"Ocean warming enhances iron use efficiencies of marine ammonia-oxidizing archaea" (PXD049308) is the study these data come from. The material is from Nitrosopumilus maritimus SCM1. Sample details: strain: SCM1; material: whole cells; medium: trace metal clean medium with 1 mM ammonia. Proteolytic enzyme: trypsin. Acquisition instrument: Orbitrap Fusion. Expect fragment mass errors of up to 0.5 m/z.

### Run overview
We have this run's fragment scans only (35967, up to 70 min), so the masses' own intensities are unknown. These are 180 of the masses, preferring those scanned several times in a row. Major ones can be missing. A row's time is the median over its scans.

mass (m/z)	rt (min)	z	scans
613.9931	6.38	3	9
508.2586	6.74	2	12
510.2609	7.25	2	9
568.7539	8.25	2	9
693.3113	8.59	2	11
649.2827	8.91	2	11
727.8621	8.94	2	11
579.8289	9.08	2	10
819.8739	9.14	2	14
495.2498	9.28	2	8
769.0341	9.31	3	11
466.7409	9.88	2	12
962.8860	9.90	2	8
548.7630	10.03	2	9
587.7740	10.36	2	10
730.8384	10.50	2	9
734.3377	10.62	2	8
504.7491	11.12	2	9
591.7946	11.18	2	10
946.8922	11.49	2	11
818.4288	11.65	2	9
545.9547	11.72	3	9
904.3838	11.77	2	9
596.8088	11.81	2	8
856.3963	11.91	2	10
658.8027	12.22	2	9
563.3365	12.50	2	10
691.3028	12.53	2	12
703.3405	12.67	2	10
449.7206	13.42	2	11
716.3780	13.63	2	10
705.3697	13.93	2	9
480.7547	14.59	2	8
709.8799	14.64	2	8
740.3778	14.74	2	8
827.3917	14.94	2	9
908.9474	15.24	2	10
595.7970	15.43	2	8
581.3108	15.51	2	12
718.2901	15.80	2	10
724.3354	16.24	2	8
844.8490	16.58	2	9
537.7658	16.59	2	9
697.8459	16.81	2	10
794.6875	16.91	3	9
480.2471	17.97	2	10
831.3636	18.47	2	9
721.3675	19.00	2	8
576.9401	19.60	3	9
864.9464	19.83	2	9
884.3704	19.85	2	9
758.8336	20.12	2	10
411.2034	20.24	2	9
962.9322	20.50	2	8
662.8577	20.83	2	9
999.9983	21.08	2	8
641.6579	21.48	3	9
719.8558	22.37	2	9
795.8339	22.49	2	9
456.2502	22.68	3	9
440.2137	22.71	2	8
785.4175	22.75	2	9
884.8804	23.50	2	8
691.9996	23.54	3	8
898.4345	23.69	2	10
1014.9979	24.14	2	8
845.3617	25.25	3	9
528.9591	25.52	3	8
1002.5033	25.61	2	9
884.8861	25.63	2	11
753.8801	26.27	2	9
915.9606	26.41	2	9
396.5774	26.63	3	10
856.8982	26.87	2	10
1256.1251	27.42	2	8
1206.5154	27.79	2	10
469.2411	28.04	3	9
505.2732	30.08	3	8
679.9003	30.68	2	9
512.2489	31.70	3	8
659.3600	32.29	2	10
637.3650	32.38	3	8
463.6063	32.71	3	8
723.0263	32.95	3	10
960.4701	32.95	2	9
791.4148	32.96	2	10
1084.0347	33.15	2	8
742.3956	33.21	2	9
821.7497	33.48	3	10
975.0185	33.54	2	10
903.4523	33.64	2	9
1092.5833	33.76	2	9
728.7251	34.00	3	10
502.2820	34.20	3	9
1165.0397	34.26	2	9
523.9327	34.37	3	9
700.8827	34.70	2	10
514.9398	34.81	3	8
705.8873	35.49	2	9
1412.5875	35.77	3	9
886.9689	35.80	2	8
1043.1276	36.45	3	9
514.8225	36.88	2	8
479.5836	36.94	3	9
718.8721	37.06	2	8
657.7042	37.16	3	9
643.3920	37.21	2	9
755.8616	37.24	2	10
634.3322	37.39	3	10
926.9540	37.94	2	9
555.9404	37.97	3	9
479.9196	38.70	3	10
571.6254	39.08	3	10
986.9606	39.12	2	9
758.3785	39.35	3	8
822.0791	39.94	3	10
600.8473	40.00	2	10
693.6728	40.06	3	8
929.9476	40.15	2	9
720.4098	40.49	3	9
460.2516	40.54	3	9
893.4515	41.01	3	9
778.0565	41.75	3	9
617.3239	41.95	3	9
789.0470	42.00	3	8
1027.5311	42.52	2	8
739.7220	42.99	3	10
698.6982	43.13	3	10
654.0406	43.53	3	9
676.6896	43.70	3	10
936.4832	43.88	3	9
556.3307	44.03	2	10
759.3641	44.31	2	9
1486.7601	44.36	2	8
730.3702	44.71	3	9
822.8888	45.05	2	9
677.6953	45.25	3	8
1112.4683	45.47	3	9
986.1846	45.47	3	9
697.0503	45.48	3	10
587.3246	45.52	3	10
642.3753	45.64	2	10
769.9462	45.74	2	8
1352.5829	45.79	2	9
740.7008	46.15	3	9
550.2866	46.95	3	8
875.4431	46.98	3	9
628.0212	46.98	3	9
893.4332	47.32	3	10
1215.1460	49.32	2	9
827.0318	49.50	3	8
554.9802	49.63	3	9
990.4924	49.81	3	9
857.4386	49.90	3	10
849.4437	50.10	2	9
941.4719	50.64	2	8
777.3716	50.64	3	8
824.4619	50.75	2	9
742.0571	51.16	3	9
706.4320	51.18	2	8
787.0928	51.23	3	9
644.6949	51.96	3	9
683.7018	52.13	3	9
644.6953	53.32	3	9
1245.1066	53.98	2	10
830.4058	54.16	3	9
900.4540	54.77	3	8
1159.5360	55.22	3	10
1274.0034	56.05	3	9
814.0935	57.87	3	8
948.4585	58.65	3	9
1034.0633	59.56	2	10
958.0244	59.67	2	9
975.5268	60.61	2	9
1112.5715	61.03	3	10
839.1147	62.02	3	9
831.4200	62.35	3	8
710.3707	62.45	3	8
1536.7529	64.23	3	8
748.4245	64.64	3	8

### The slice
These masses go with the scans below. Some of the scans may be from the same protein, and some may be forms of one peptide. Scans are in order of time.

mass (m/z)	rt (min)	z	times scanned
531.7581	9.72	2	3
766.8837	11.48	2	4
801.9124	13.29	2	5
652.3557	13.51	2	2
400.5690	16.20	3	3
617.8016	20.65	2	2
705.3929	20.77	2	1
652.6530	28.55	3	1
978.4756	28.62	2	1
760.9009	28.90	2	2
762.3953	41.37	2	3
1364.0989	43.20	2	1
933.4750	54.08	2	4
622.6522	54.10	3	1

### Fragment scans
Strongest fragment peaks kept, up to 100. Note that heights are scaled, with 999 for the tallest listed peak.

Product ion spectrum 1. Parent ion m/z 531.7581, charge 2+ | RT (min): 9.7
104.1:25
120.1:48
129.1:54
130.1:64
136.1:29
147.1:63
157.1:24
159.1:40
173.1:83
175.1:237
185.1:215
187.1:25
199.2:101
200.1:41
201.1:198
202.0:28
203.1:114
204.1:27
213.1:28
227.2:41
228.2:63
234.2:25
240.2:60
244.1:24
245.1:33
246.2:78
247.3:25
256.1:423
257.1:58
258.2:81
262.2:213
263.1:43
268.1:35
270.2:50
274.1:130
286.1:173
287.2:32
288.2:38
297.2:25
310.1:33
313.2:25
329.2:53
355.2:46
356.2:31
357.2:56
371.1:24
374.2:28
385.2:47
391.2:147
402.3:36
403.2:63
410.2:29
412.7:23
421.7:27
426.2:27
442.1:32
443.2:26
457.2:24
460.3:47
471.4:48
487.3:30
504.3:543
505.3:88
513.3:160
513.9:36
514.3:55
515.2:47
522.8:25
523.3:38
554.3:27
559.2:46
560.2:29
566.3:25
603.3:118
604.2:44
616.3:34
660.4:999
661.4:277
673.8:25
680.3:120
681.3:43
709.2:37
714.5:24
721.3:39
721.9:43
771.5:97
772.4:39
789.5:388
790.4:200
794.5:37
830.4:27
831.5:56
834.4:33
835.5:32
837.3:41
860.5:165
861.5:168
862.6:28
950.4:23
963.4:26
Marked peaks:
262.2 → y2 +SR
391.2 → y3 +E
504.3 → y4 +I
603.3 → y5 +V
660.4 → y6 +G
789.5 → y7 +E
860.5 → y8 +A
203.1 → b2 +DS
274.1 → b3 +A
403.2 → b4 +E
460.3 → b5 +G
559.2 → b6 +V
157.1 → y1-H2O
244.1 → y2-H2O
245.1 → y2-NH3
374.2 → y3-NH3
487.3 → y4-NH3
771.5 → y7-H2O
185.1 → b2-H2O
256.1 → b3-H2O
385.2 → b4-H2O
442.1 → b5-H2O
246.2 → a3
175.1 → y1 or a2
505.3 → y4 13C
604.2 → y5 13C
661.4 → y6 13C
790.4 → y7 13C
Candidates:
1. DSAEGVIESR - near certain, 99%
From: Lysine biosynthesis enzyme LysX (Nmar_1295, A9A1L2)

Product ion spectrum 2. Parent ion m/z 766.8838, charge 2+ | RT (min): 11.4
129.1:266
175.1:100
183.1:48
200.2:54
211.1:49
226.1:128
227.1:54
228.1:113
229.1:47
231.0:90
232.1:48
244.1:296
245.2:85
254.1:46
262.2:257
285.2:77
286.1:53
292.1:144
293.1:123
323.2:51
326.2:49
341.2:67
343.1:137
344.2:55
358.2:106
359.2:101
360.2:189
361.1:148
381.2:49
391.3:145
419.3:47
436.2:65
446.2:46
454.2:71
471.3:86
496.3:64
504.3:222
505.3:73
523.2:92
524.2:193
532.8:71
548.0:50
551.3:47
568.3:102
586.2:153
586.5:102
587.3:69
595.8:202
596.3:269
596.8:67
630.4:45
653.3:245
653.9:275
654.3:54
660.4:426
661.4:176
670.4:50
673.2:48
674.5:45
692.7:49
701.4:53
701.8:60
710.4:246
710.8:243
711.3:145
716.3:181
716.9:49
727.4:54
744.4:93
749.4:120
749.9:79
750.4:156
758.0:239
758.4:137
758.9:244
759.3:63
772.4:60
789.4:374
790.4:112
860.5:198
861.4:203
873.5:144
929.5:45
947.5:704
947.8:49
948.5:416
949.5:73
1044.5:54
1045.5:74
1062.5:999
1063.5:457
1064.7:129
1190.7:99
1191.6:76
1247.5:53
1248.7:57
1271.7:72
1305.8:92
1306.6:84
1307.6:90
Compared with scan 1, this peptide measures about 470.25 Da heavier. Shared peaks include scan 1's y2, y3, y4, y6, y7 and y8. Moved by the same mass: scan 1's b2 to 673.2 (b6 here), b3 to 744.4 (b7 here), b4 to 873.5 (b8 here).
Marked peaks:
175.1 → y1 +R
262.2 → y2 +S
391.3 → y3 +E
504.3 → y4 +I
660.4 → y6 +GV
789.4 → y7 +E
860.5 → y8 +A
947.5 → y9 +S
1062.5 → y10 +D
1190.7 → y11 +K
595.8 → y11²⁺
1305.8 → y12 +D
653.3 → y12²⁺
710.4 → y13²⁺ +N
228.1 → b2 +LN
343.1 → b3 +D
471.3 → b4 +K
586.2 → b5 +D
673.2 → b6 +S
744.4 → b7 +A
873.5 → b8 +E
1271.7 → b12
244.1 → y2-H2O
772.4 → y7-NH3
929.5 → y9-H2O
1044.5 → y10-H2O
1045.5 → y10-NH3
211.1 → b2-NH3
326.2 → b3-NH3
454.2 → b4-NH3
568.3 → b5-H2O
727.4 → b7-NH3
200.2 → a2
716.3 → a7
758.0 → precursor-H2O²⁺
505.3 → y4 13C
661.4 → y6 13C
790.4 → y7 13C
1063.5 → y10 13C
1191.6 → y11 13C
1306.6 → y12 13C
Candidates:
1. LNDKDSAEGVIESR - near certain, 99%
From: Lysine biosynthesis enzyme LysX (Nmar_1295, A9A1L2)

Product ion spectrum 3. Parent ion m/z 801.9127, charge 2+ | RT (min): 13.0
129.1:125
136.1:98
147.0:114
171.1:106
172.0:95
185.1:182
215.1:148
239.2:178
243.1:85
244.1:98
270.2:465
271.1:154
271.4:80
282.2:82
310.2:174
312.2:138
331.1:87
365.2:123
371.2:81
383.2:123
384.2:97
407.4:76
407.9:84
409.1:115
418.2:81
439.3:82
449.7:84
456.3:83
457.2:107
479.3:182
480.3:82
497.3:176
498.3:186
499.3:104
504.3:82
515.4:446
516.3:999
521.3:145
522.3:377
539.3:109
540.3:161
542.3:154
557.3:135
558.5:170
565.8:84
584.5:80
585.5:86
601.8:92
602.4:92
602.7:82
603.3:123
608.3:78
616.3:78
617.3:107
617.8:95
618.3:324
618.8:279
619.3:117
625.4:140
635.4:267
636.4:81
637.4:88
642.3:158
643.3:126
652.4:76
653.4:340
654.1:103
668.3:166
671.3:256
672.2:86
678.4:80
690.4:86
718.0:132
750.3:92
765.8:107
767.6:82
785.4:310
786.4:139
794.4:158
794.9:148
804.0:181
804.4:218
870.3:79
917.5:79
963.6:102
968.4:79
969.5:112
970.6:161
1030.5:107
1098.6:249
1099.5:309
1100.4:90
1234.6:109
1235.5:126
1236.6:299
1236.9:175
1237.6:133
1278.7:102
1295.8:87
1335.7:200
Marked peaks:
147.0 → y1 +K
310.2 → y2 +Y
439.3 → y3 +E
540.3 → y4 +T
968.4 → y8
1234.6 → y10 +HE
171.1 → b2 +GL
270.2 → b3 +V
635.4 → b6 +VHE
129.1 → y1-H2O
522.3 → y4-H2O
617.3 → b6-H2O
136.1 → imm(Y)
636.4 → b6 13C
Candidates:
1. GLVVHEVNNTTEYK - very likely, 90%
From: Lysine biosynthesis enzyme LysX (Nmar_1295, A9A1L2)

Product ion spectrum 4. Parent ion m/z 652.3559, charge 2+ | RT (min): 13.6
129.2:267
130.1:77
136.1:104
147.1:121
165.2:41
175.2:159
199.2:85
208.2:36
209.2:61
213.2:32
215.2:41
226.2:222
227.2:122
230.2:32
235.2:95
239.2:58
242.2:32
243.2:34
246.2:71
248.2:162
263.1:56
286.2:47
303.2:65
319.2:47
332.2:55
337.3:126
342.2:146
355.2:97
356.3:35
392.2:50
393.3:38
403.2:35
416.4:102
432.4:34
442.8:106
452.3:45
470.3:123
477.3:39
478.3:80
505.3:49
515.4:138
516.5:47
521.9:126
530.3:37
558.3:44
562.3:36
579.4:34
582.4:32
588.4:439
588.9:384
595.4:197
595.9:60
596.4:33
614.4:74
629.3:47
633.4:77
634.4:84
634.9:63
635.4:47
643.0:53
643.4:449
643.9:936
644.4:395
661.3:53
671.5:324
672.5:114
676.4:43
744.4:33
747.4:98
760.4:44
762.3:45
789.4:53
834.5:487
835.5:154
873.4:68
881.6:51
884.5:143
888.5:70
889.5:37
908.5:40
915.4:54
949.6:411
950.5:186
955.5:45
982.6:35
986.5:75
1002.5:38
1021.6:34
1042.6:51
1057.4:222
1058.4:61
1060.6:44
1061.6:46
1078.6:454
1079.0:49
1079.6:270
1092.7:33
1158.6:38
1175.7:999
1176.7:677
Marked peaks:
175.2 → y1 +R
303.2 → y2 +Q
416.4 → y3 +I
515.4 → y4 +V
614.4 → y5 +V
671.5 → y6 +G
834.5 → y7 +Y
949.6 → y8 +D
1078.6 → y9 +E
1175.7 → y10 +P
588.4 → y10²⁺
226.2 → b2 +KP
355.2 → b3 +E
470.3 → b4 +D
633.4 → b5 +Y
789.4 → b7 +GV
888.5 → b8 +V
286.2 → y2-NH3
1060.6 → y9-H2O
1061.6 → y9-NH3
1158.6 → y10-NH3
208.2 → b2-H2O
209.2 → b2-NH3
337.3 → b3-H2O
452.3 → b4-H2O
643.4 → precursor-H2O²⁺
136.1 → imm(Y)
516.5 → y4 13C
672.5 → y6 13C
835.5 → y7 13C
889.5 → b8 13C
950.5 → y8 13C
1176.7 → y10 13C
Candidates:
1. KPEDYGVVIQR - near certain, 99%
From: Lysine biosynthesis enzyme LysX (Nmar_1295, A9A1L2)

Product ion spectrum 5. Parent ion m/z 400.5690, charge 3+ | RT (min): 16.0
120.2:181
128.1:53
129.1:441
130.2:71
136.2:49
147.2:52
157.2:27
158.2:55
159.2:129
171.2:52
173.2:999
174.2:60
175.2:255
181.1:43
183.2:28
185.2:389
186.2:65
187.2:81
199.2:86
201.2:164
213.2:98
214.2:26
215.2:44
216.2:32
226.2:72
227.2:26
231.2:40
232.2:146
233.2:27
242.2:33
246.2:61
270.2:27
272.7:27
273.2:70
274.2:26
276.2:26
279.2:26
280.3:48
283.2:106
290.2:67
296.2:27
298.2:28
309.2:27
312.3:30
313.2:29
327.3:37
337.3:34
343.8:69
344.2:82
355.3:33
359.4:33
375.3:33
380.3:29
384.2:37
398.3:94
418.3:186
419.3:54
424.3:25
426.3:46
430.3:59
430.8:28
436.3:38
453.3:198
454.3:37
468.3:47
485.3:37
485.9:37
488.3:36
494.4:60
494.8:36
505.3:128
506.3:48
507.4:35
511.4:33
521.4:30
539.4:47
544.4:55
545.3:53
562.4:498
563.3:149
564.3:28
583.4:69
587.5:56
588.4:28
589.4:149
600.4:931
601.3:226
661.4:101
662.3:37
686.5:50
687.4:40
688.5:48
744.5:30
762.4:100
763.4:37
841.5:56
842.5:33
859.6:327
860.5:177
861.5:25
Marked peaks:
175.2 → y1 +R
232.2 → y2 +G
418.3 → y3 +W
505.3 → y4 +S
562.4 → y5 +G
661.4 → y6 +V
762.4 → y7 +T
859.6 → y8 +P
213.2 → b2 +VI
539.4 → b5 +KPT
185.2 → a2
159.2 → imm(W)
419.3 → y3 13C
506.3 → y4 13C
563.3 → y5 13C
662.3 → y6 13C
763.4 → y7 13C
860.5 → y8 13C
Candidates:
1. VIKPTVGSWGR - near certain, 99%
From: Lysine biosynthesis enzyme LysX (Nmar_1295, A9A1L2)

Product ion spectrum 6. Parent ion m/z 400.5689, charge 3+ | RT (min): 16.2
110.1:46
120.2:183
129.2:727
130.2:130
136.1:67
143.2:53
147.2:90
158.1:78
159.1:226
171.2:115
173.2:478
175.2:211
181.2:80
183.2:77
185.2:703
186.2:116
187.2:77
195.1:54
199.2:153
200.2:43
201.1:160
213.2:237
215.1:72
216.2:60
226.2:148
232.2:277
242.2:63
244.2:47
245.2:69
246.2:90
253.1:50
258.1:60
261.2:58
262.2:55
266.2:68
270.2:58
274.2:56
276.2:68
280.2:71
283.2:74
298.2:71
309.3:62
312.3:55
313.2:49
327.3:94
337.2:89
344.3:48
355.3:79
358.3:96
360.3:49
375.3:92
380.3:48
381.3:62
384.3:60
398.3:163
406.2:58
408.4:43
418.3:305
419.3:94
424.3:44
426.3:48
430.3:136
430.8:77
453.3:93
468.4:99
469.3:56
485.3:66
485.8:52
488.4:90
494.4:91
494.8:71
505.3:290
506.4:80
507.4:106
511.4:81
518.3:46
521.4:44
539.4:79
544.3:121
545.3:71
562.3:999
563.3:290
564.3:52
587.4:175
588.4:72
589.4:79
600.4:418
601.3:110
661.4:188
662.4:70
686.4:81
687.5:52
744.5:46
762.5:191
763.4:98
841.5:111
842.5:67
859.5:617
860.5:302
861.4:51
Same precursor as scan 5 and at about the same time. The peaks in common include that scan's y1, y2, y3, y4, y5, y6, y7 and y8.
Marked peaks:
175.2 → y1 +R
232.2 → y2 +G
418.3 → y3 +W
505.3 → y4 +S
562.3 → y5 +G
661.4 → y6 +V
762.5 → y7 +T
859.5 → y8 +P
430.3 → y8²⁺
494.4 → y9²⁺ +K
213.2 → b2 +VI
171.2 → b3²⁺ +K
539.4 → b5 +PT
270.2 → b5²⁺
158.1 → y1-NH3
215.1 → y2-NH3
544.3 → y5-H2O
841.5 → y8-H2O
521.4 → b5-H2O
185.2 → a2
159.1 → imm(W)
419.3 → y3 13C
506.4 → y4 13C
563.3 → y5 13C
662.4 → y6 13C
763.4 → y7 13C
860.5 → y8 13C
Candidates:
1. VIKPTVGSWGR - near certain, 99%
From: Lysine biosynthesis enzyme LysX (Nmar_1295, A9A1L2)

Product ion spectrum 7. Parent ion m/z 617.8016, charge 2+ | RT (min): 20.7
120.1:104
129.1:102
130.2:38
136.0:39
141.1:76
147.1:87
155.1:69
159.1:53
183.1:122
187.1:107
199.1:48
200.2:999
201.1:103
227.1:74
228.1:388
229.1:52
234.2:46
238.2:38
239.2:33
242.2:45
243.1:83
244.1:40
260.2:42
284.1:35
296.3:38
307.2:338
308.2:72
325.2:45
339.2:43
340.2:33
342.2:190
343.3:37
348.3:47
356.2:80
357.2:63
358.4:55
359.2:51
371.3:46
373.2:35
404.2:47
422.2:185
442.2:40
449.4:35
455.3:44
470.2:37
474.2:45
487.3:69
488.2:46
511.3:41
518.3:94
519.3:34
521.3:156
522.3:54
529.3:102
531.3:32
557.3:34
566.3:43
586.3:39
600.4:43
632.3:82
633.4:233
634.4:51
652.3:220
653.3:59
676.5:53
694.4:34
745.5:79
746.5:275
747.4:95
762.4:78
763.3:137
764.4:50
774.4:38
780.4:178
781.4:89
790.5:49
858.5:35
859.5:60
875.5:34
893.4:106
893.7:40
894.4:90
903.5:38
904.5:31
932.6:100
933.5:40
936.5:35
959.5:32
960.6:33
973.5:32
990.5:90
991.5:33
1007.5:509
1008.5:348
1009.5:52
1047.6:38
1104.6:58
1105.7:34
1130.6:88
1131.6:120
Marked peaks:
147.1 → y1 +K
307.2 → y2 +C[Carbamidomethyl]
422.2 → y3 +D
521.3 → y4 +V
652.3 → y5 +M
780.4 → y6 +Q
893.4 → y7 +I
1007.5 → y8 +N
228.1 → b2 +NI
342.2 → b3 +N
455.3 → b4 +I
129.1 → y1-H2O
404.2 → y3-H2O
762.4 → y6-H2O
763.3 → y6-NH3
875.5 → y7-H2O
990.5 → y8-NH3
325.2 → b3-NH3
566.3 → b5-NH3
200.2 → a2
522.3 → y4 13C
653.3 → y5 13C
764.4 → y6-NH3 13C
781.4 → y6 13C
991.5 → y8-NH3 13C
1008.5 → y8 13C
Candidates:
1. NINIQMVDC[Carbamidomethyl]K - near certain, 99%
From: Lysine biosynthesis enzyme LysX (Nmar_1295, A9A1L2)

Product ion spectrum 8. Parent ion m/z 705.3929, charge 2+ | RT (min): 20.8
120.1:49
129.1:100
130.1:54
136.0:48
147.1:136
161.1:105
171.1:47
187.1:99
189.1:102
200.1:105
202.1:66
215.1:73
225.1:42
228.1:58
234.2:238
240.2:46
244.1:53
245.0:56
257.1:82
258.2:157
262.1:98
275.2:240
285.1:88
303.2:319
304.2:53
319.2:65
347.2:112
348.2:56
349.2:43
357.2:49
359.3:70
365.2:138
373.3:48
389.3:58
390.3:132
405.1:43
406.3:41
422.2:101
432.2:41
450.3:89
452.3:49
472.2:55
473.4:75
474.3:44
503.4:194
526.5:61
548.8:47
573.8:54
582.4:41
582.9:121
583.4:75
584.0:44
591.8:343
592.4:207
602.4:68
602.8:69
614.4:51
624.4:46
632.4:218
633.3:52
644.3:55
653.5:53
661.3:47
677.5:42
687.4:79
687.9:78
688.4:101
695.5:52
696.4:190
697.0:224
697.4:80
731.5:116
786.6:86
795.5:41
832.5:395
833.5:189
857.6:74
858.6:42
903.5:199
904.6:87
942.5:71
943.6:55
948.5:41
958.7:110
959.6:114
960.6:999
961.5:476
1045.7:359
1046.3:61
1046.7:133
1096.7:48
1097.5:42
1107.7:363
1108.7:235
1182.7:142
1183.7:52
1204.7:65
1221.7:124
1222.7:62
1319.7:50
Marked peaks:
147.1 → y1 +K
303.2 → y3 +GV
473.4 → y5 +GL
602.4 → y6 +E
786.6 → y8 +AL
857.6 → y9 +A
958.7 → y10 +T
1045.7 → y11 +S
1182.7 → y12 +H
591.8 → y12²⁺
228.1 → b2 +NL
365.2 → b3 +H
452.3 → b4 +S
624.4 → b6 +TA
695.5 → b7 +A
1107.7 → b11
632.4 → b13²⁺ +GV
129.1 → y1-H2O
285.1 → y3-H2O
347.2 → b3-H2O
677.5 → b7-H2O
200.1 → a2
582.9 → b12²⁺ or y12-H2O²⁺
696.4 → precursor-H2O²⁺
858.6 → y9 13C
1108.7 → b11 13C
1183.7 → y12 13C
Candidates:
1. NLHSTAALEGLGVK - near certain, 99%
From: Lysine biosynthesis enzyme LysX (Nmar_1295, A9A1L2)

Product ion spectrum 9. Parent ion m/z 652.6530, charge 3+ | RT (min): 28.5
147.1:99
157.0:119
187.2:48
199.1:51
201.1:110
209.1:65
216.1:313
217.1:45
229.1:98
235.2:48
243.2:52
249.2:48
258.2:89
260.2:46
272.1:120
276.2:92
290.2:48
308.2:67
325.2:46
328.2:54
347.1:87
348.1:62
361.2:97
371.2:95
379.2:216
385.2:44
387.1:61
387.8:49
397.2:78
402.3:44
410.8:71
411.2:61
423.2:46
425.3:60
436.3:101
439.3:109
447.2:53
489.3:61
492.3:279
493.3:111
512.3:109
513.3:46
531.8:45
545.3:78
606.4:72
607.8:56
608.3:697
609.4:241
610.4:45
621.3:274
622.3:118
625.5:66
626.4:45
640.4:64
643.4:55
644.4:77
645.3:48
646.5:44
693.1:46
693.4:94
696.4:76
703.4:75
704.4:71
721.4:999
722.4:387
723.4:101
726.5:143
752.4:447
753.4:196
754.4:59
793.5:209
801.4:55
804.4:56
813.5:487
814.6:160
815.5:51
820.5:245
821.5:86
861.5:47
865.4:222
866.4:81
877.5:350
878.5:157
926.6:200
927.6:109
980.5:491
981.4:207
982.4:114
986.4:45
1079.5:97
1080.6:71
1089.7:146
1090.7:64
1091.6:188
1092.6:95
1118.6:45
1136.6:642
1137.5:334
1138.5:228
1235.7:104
Marked peaks:
147.1 → y1 +K
276.2 → y2 +E
492.3 → y4 +SE
621.3 → y5 +E
752.4 → y6 +M
865.4 → y7 +L
980.5 → y8 +D
1079.5 → y9 +V
1136.6 → y10 +G
1235.7 → y11 +V
209.1 → b2 +HA
308.2 → b3 +V
436.3 → b4 +Q
608.3 → b6 +GD
721.4 → b7 +I
361.2 → b7²⁺
820.5 → b8 +V
410.8 → b8²⁺
877.5 → b9 +G
439.3 → b9²⁺
1091.6 → b11 +VD
258.2 → y2-H2O
1118.6 → y10-H2O
290.2 → b3-H2O
703.4 → b7-H2O
693.4 → a7
609.4 → b6 13C
622.3 → y5 13C
722.4 → b7 13C
753.4 → y6 13C
821.5 → b8 13C
866.4 → y7 13C
878.5 → b9 13C
981.4 → y8 13C
1080.6 → y9 13C
1092.6 → b11 13C
1137.5 → y10 13C
Candidates:
1. HAVQGDIVGVDLMESEEK - near certain, 99%
From: Lysine biosynthesis enzyme LysX (Nmar_1295, A9A1L2)

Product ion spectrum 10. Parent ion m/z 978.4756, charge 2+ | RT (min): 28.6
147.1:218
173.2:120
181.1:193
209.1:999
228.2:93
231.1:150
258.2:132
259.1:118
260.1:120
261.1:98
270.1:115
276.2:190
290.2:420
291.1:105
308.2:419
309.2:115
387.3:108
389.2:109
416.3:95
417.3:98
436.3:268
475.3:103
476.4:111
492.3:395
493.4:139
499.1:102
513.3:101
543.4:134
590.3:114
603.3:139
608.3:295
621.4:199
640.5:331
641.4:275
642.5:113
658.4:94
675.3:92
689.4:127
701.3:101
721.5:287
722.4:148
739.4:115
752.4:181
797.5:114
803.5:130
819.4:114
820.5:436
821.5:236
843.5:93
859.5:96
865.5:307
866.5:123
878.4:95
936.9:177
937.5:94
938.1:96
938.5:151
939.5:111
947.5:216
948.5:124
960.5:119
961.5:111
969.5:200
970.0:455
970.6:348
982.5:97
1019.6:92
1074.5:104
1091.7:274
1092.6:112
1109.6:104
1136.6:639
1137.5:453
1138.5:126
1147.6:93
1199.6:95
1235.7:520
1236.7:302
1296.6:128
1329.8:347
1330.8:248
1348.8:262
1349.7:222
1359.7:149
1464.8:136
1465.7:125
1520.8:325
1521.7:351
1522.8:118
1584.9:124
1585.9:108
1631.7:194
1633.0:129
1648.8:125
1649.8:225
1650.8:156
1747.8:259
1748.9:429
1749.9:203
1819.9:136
The same neutral mass as scan 9, at another charge and at about the same time. Shared peaks include scan 9's y1, y2, y4, y5, y6, y7, y10 and y11.
Marked peaks:
147.1 → y1 +K
276.2 → y2 +E
492.3 → y4 +SE
621.4 → y5 +E
752.4 → y6 +M
865.5 → y7 +L
1136.6 → y10 +GVD
1235.7 → y11 +V
1348.8 → y12 +I
1520.8 → y14 +GD
1648.8 → y15 +Q
1747.8 → y16 +V
209.1 → b2 +HA
308.2 → b3 +V
436.3 → b4 +Q
493.4 → b5 +G
608.3 → b6 +D
721.5 → b7 +I
820.5 → b8 +V
1091.7 → b11 +GVD
1464.8 → b14 +LME
258.2 → y2-H2O
387.3 → y3-H2O
603.3 → y5-H2O
290.2 → b3-H2O
476.4 → b5-NH3
590.3 → b6-H2O
803.5 → b8-NH3
859.5 → b9-H2O
1074.5 → b11-NH3
181.1 → a2
475.3 → b5-H2O or y4-NH3
969.5 → precursor-H2O²⁺
722.4 → b7 13C
821.5 → b8 13C
866.5 → y7 13C
1092.6 → b11 13C
1137.5 → y10 13C
1236.7 → y11 13C
1349.7 → y12 13C
1465.7 → b14 13C
1521.7 → y14 13C
Candidates:
1. HAVQGDIVGVDLMESEEK - near certain, 99%
From: Lysine biosynthesis enzyme LysX (Nmar_1295, A9A1L2)

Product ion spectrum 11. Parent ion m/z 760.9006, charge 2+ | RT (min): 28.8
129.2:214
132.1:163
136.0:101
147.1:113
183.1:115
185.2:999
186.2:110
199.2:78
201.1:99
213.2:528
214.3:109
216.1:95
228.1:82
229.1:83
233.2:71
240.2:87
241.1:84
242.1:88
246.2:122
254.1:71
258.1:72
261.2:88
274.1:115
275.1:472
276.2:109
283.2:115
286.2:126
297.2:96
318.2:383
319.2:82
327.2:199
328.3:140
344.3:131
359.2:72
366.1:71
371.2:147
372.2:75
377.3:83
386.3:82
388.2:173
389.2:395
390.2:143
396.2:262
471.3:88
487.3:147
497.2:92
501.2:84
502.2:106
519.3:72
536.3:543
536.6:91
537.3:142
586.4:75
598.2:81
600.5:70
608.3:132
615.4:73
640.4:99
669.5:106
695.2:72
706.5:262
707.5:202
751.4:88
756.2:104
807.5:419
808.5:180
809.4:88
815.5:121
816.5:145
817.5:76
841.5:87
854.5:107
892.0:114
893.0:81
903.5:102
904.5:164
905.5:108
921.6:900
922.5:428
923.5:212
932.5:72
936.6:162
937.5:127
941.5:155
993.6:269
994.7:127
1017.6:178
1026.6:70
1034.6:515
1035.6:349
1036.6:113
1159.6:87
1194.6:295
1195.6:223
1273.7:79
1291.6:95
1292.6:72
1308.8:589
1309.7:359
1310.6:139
Marked peaks:
147.1 → y1 +K
261.2 → y2 +N
318.2 → y3 +G
389.2 → y4 +A
536.3 → y5 +F
706.5 → y7 +GI
807.5 → y8 +T
921.6 → y9 +N
1034.6 → y10 +L
1194.6 → y11 +C[Carbamidomethyl]
1308.8 → y12 +N
213.2 → b2 +VI
327.2 → b3 +N
487.3 → b4 +C[Carbamidomethyl]
600.5 → b5 +L
815.5 → b7 +NT
129.2 → y1-H2O
371.2 → y4-H2O
519.3 → y5-NH3
903.5 → y9-H2O
904.5 → y9-NH3
1017.6 → y10-NH3
854.5 → b8-H2O
185.2 → a2
390.2 → y4 13C
808.5 → y8 13C
905.5 → y9-NH3 13C
922.5 → y9 13C
1035.6 → y10 13C
1195.6 → y11 13C
1309.7 → y12 13C
Candidates:
1. VINC[Carbamidomethyl]LNTGIFAGNK - near certain, 99%
From: Lysine biosynthesis enzyme LysX (Nmar_1295, A9A1L2)

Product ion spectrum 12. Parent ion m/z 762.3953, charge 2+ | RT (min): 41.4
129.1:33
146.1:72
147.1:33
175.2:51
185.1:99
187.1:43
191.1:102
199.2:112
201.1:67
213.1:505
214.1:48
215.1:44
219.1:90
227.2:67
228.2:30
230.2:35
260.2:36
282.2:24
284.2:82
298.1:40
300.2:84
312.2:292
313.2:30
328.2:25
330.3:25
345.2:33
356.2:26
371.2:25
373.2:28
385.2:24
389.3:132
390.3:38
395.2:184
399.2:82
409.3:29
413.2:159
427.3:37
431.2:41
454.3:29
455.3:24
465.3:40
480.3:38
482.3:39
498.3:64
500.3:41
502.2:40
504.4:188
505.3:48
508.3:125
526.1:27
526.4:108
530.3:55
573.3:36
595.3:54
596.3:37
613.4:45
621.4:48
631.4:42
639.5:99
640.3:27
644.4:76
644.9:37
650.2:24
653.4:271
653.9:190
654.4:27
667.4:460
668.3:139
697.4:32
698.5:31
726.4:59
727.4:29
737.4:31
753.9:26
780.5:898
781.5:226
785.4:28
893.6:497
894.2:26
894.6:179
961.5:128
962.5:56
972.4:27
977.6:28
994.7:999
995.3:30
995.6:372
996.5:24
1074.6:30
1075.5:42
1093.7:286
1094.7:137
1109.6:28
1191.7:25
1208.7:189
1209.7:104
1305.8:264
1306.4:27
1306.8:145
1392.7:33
Marked peaks:
175.2 → y1 +R
389.3 → y3 +TI
504.4 → y4 +D
667.4 → y5 +Y
780.5 → y6 +L
893.6 → y7 +I
994.7 → y8 +T
1093.7 → y9 +V
1208.7 → y10 +D
1305.8 → y11 +P
653.4 → y11²⁺
1392.7 → y12 +S
219.1 → b2 +MS
431.2 → b4 +PD
530.3 → b5 +V
631.4 → b6 +T
977.6 → y8-NH3
1191.7 → y10-NH3
201.1 → b2-H2O
298.1 → b3-H2O
413.2 → b4-H2O
613.4 → b6-H2O
726.4 → b7-H2O
191.1 → a2
390.3 → y3 13C
505.3 → y4 13C
668.3 → y5 13C
727.4 → b7-H2O 13C
781.5 → y6 13C
1094.7 → y9 13C
1209.7 → y10 13C
Candidates:
1. MSPDVTILYDTIR - near certain, 99%
From: Lysine biosynthesis enzyme LysX (Nmar_1295, A9A1L2)

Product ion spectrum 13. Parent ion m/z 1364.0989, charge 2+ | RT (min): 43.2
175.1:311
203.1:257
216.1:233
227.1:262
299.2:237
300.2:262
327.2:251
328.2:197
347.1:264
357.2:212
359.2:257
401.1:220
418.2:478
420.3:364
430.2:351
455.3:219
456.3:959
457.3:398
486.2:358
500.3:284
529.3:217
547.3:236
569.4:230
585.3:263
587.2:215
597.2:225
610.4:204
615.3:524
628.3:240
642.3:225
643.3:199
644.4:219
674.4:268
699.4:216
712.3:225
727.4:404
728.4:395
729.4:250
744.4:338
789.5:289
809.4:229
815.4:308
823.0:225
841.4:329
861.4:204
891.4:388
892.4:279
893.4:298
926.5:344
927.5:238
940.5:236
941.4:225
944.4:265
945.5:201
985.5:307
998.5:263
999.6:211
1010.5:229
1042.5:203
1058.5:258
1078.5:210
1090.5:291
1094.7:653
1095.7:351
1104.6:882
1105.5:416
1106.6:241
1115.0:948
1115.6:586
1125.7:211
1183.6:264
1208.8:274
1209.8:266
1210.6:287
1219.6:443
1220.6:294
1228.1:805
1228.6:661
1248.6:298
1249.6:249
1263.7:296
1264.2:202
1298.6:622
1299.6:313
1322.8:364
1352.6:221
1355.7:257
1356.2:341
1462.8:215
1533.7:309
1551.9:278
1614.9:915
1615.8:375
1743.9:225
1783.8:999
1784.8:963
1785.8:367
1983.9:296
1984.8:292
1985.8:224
Marked peaks:
420.3 → y3 +C[Carbamidomethyl]IK
809.4 → y6 +EEM
940.5 → y7 +M
1298.6 → y10 +TQE
1783.8 → y14
1983.9 → y16 +AE
216.1 → b2 +TN
347.1 → b3 +M
418.2 → b4 +A
744.4 → b8
815.4 → b9 +A
944.4 → b10 +E
401.1 → b4-NH3
628.3 → b7-NH3
727.4 → b8-NH3
926.5 → b10-H2O
1183.6 → b12-H2O
945.5 → b10 13C
1299.6 → y10 13C
1784.8 → y14 13C
1984.8 → y16 13C
Candidates:
1. TNMALGGVAEPC[Carbamidomethyl]EVTQEMEEMC[Carbamidomethyl]IK - very likely, 90%
From: Lysine biosynthesis enzyme LysX (Nmar_1295, A9A1L2)

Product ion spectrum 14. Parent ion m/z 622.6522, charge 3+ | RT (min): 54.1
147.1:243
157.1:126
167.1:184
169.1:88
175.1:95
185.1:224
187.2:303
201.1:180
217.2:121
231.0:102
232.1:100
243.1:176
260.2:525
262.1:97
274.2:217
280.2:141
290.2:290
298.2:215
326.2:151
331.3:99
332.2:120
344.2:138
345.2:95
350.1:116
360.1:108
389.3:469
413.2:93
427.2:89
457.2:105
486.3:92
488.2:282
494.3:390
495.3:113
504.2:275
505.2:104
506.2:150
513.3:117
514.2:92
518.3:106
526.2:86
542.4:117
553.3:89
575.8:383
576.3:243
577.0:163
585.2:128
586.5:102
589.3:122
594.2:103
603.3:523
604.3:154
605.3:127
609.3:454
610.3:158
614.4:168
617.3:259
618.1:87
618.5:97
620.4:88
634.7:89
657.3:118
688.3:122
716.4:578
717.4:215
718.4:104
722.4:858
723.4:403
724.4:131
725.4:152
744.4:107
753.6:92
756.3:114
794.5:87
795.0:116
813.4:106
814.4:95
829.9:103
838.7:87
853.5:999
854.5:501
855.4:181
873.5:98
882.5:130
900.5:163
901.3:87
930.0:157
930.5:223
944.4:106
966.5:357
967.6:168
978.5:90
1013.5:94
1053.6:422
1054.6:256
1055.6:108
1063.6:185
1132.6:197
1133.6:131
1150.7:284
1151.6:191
Marked peaks:
147.1 → y1 +K
331.3 → y3 +AL
494.3 → y4 +Y
609.3 → y5 +D
722.4 → y6 +L
853.5 → y7 +M
966.5 → y8 +L
1053.6 → y9 +S
1150.7 → y10 +P
575.8 → y10²⁺
389.3 → b3 +VC[Carbamidomethyl]E
488.2 → b4 +V
603.3 → b5 +D
716.4 → b6 +I
813.4 → b7 +P
900.5 → b8 +S
1013.5 → b9 +L
882.5 → b8-H2O
260.2 → y2 or b2
495.3 → y4 13C
604.3 → b5 13C
610.3 → y5 13C
717.4 → b6 13C
723.4 → y6 13C
854.5 → y7 13C
901.3 → b8 13C
967.6 → y8 13C
1054.6 → y9 13C
1151.6 → y10 13C
Candidates:
1. VC[Carbamidomethyl]EVDIPSLMLDYALK - near certain, 98%
From: Lysine biosynthesis enzyme LysX (Nmar_1295, A9A1L2)

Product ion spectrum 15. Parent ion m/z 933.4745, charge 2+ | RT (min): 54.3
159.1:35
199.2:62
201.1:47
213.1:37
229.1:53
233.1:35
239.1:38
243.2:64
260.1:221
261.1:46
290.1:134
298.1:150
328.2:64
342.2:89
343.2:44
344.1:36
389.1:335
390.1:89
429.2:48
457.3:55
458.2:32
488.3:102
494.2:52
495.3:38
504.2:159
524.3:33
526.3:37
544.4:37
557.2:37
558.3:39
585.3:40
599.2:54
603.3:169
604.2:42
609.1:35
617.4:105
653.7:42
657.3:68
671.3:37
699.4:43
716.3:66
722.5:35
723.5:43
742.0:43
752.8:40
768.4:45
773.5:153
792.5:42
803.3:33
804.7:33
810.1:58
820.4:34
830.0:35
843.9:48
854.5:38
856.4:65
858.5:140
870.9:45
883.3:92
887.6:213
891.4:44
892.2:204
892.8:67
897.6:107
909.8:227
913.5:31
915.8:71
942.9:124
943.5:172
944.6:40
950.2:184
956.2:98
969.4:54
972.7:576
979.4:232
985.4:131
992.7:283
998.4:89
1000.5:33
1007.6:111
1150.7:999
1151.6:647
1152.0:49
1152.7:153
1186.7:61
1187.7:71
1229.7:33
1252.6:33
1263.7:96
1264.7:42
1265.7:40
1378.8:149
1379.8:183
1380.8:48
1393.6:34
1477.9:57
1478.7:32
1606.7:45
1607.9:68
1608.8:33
Same neutral mass as scan 14, at another charge and at about the same time. The peaks in common include scan 14's b3, b4, b5, b6, y4, y6 and y10.
Marked peaks:
494.2 → y4
722.5 → y6 +LD
1150.7 → y10
1263.7 → y11 +I
1378.8 → y12 +D
1477.9 → y13 +V
260.1 → b2 +VC[Carbamidomethyl]
389.1 → b3 +E
488.3 → b4 +V
603.3 → b5 +D
716.3 → b6 +I
1606.7 → b14
585.3 → b5-H2O
1229.7 → a11
390.1 → b3 13C
604.2 → b5 13C
1151.6 → y10 13C
1264.7 → y11 13C
1478.7 → y13 13C
Candidates:
1. VC[Carbamidomethyl]EVDIPSLMLDYALK - near certain, 98%
From: Lysine biosynthesis enzyme LysX (Nmar_1295, A9A1L2)

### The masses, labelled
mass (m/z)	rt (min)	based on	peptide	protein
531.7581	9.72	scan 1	DSAEGVIESR	Lysine biosynthesis enzyme LysX (A9A1L2)
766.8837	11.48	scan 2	LNDKDSAEGVIESR	Lysine biosynthesis enzyme LysX (A9A1L2)
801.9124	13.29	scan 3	GLVVHEVNNTTEYK	Lysine biosynthesis enzyme LysX (A9A1L2)
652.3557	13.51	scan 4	KPEDYGVVIQR	Lysine biosynthesis enzyme LysX (A9A1L2)
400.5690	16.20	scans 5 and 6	VIKPTVGSWGR	Lysine biosynthesis enzyme LysX (A9A1L2)
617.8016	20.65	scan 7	NINIQMVDC[Carbamidomethyl]K	Lysine biosynthesis enzyme LysX (A9A1L2)
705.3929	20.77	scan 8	NLHSTAALEGLGVK	Lysine biosynthesis enzyme LysX (A9A1L2)
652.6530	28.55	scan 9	HAVQGDIVGVDLMESEEK	Lysine biosynthesis enzyme LysX (A9A1L2)
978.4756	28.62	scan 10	HAVQGDIVGVDLMESEEK	Lysine biosynthesis enzyme LysX (A9A1L2)
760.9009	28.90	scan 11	VINC[Carbamidomethyl]LNTGIFAGNK	Lysine biosynthesis enzyme LysX (A9A1L2)
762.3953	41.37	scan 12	MSPDVTILYDTIR	Lysine biosynthesis enzyme LysX (A9A1L2)
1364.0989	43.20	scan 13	TNMALGGVAEPC[Carbamidomethyl]EVTQEMEEMC[Carbamidomethyl]IK	Lysine biosynthesis enzyme LysX (A9A1L2)
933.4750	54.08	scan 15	VC[Carbamidomethyl]EVDIPSLMLDYALK	Lysine biosynthesis enzyme LysX (A9A1L2)
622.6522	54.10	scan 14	VC[Carbamidomethyl]EVDIPSLMLDYALK	Lysine biosynthesis enzyme LysX (A9A1L2)

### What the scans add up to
- Scans 1, 2, 3, 4, 5, 6, 7, 8, 9, 10, 11, 12, 13, 14 and 15: 12 peptides of Lysine biosynthesis enzyme LysX (Nmar_1295, A9A1L2). These scans cover residues 1-13, 27-36, 45-55, 62-89, 127-137, 142-155, 200-223, 226-257 and 262-277 of its 280 residues.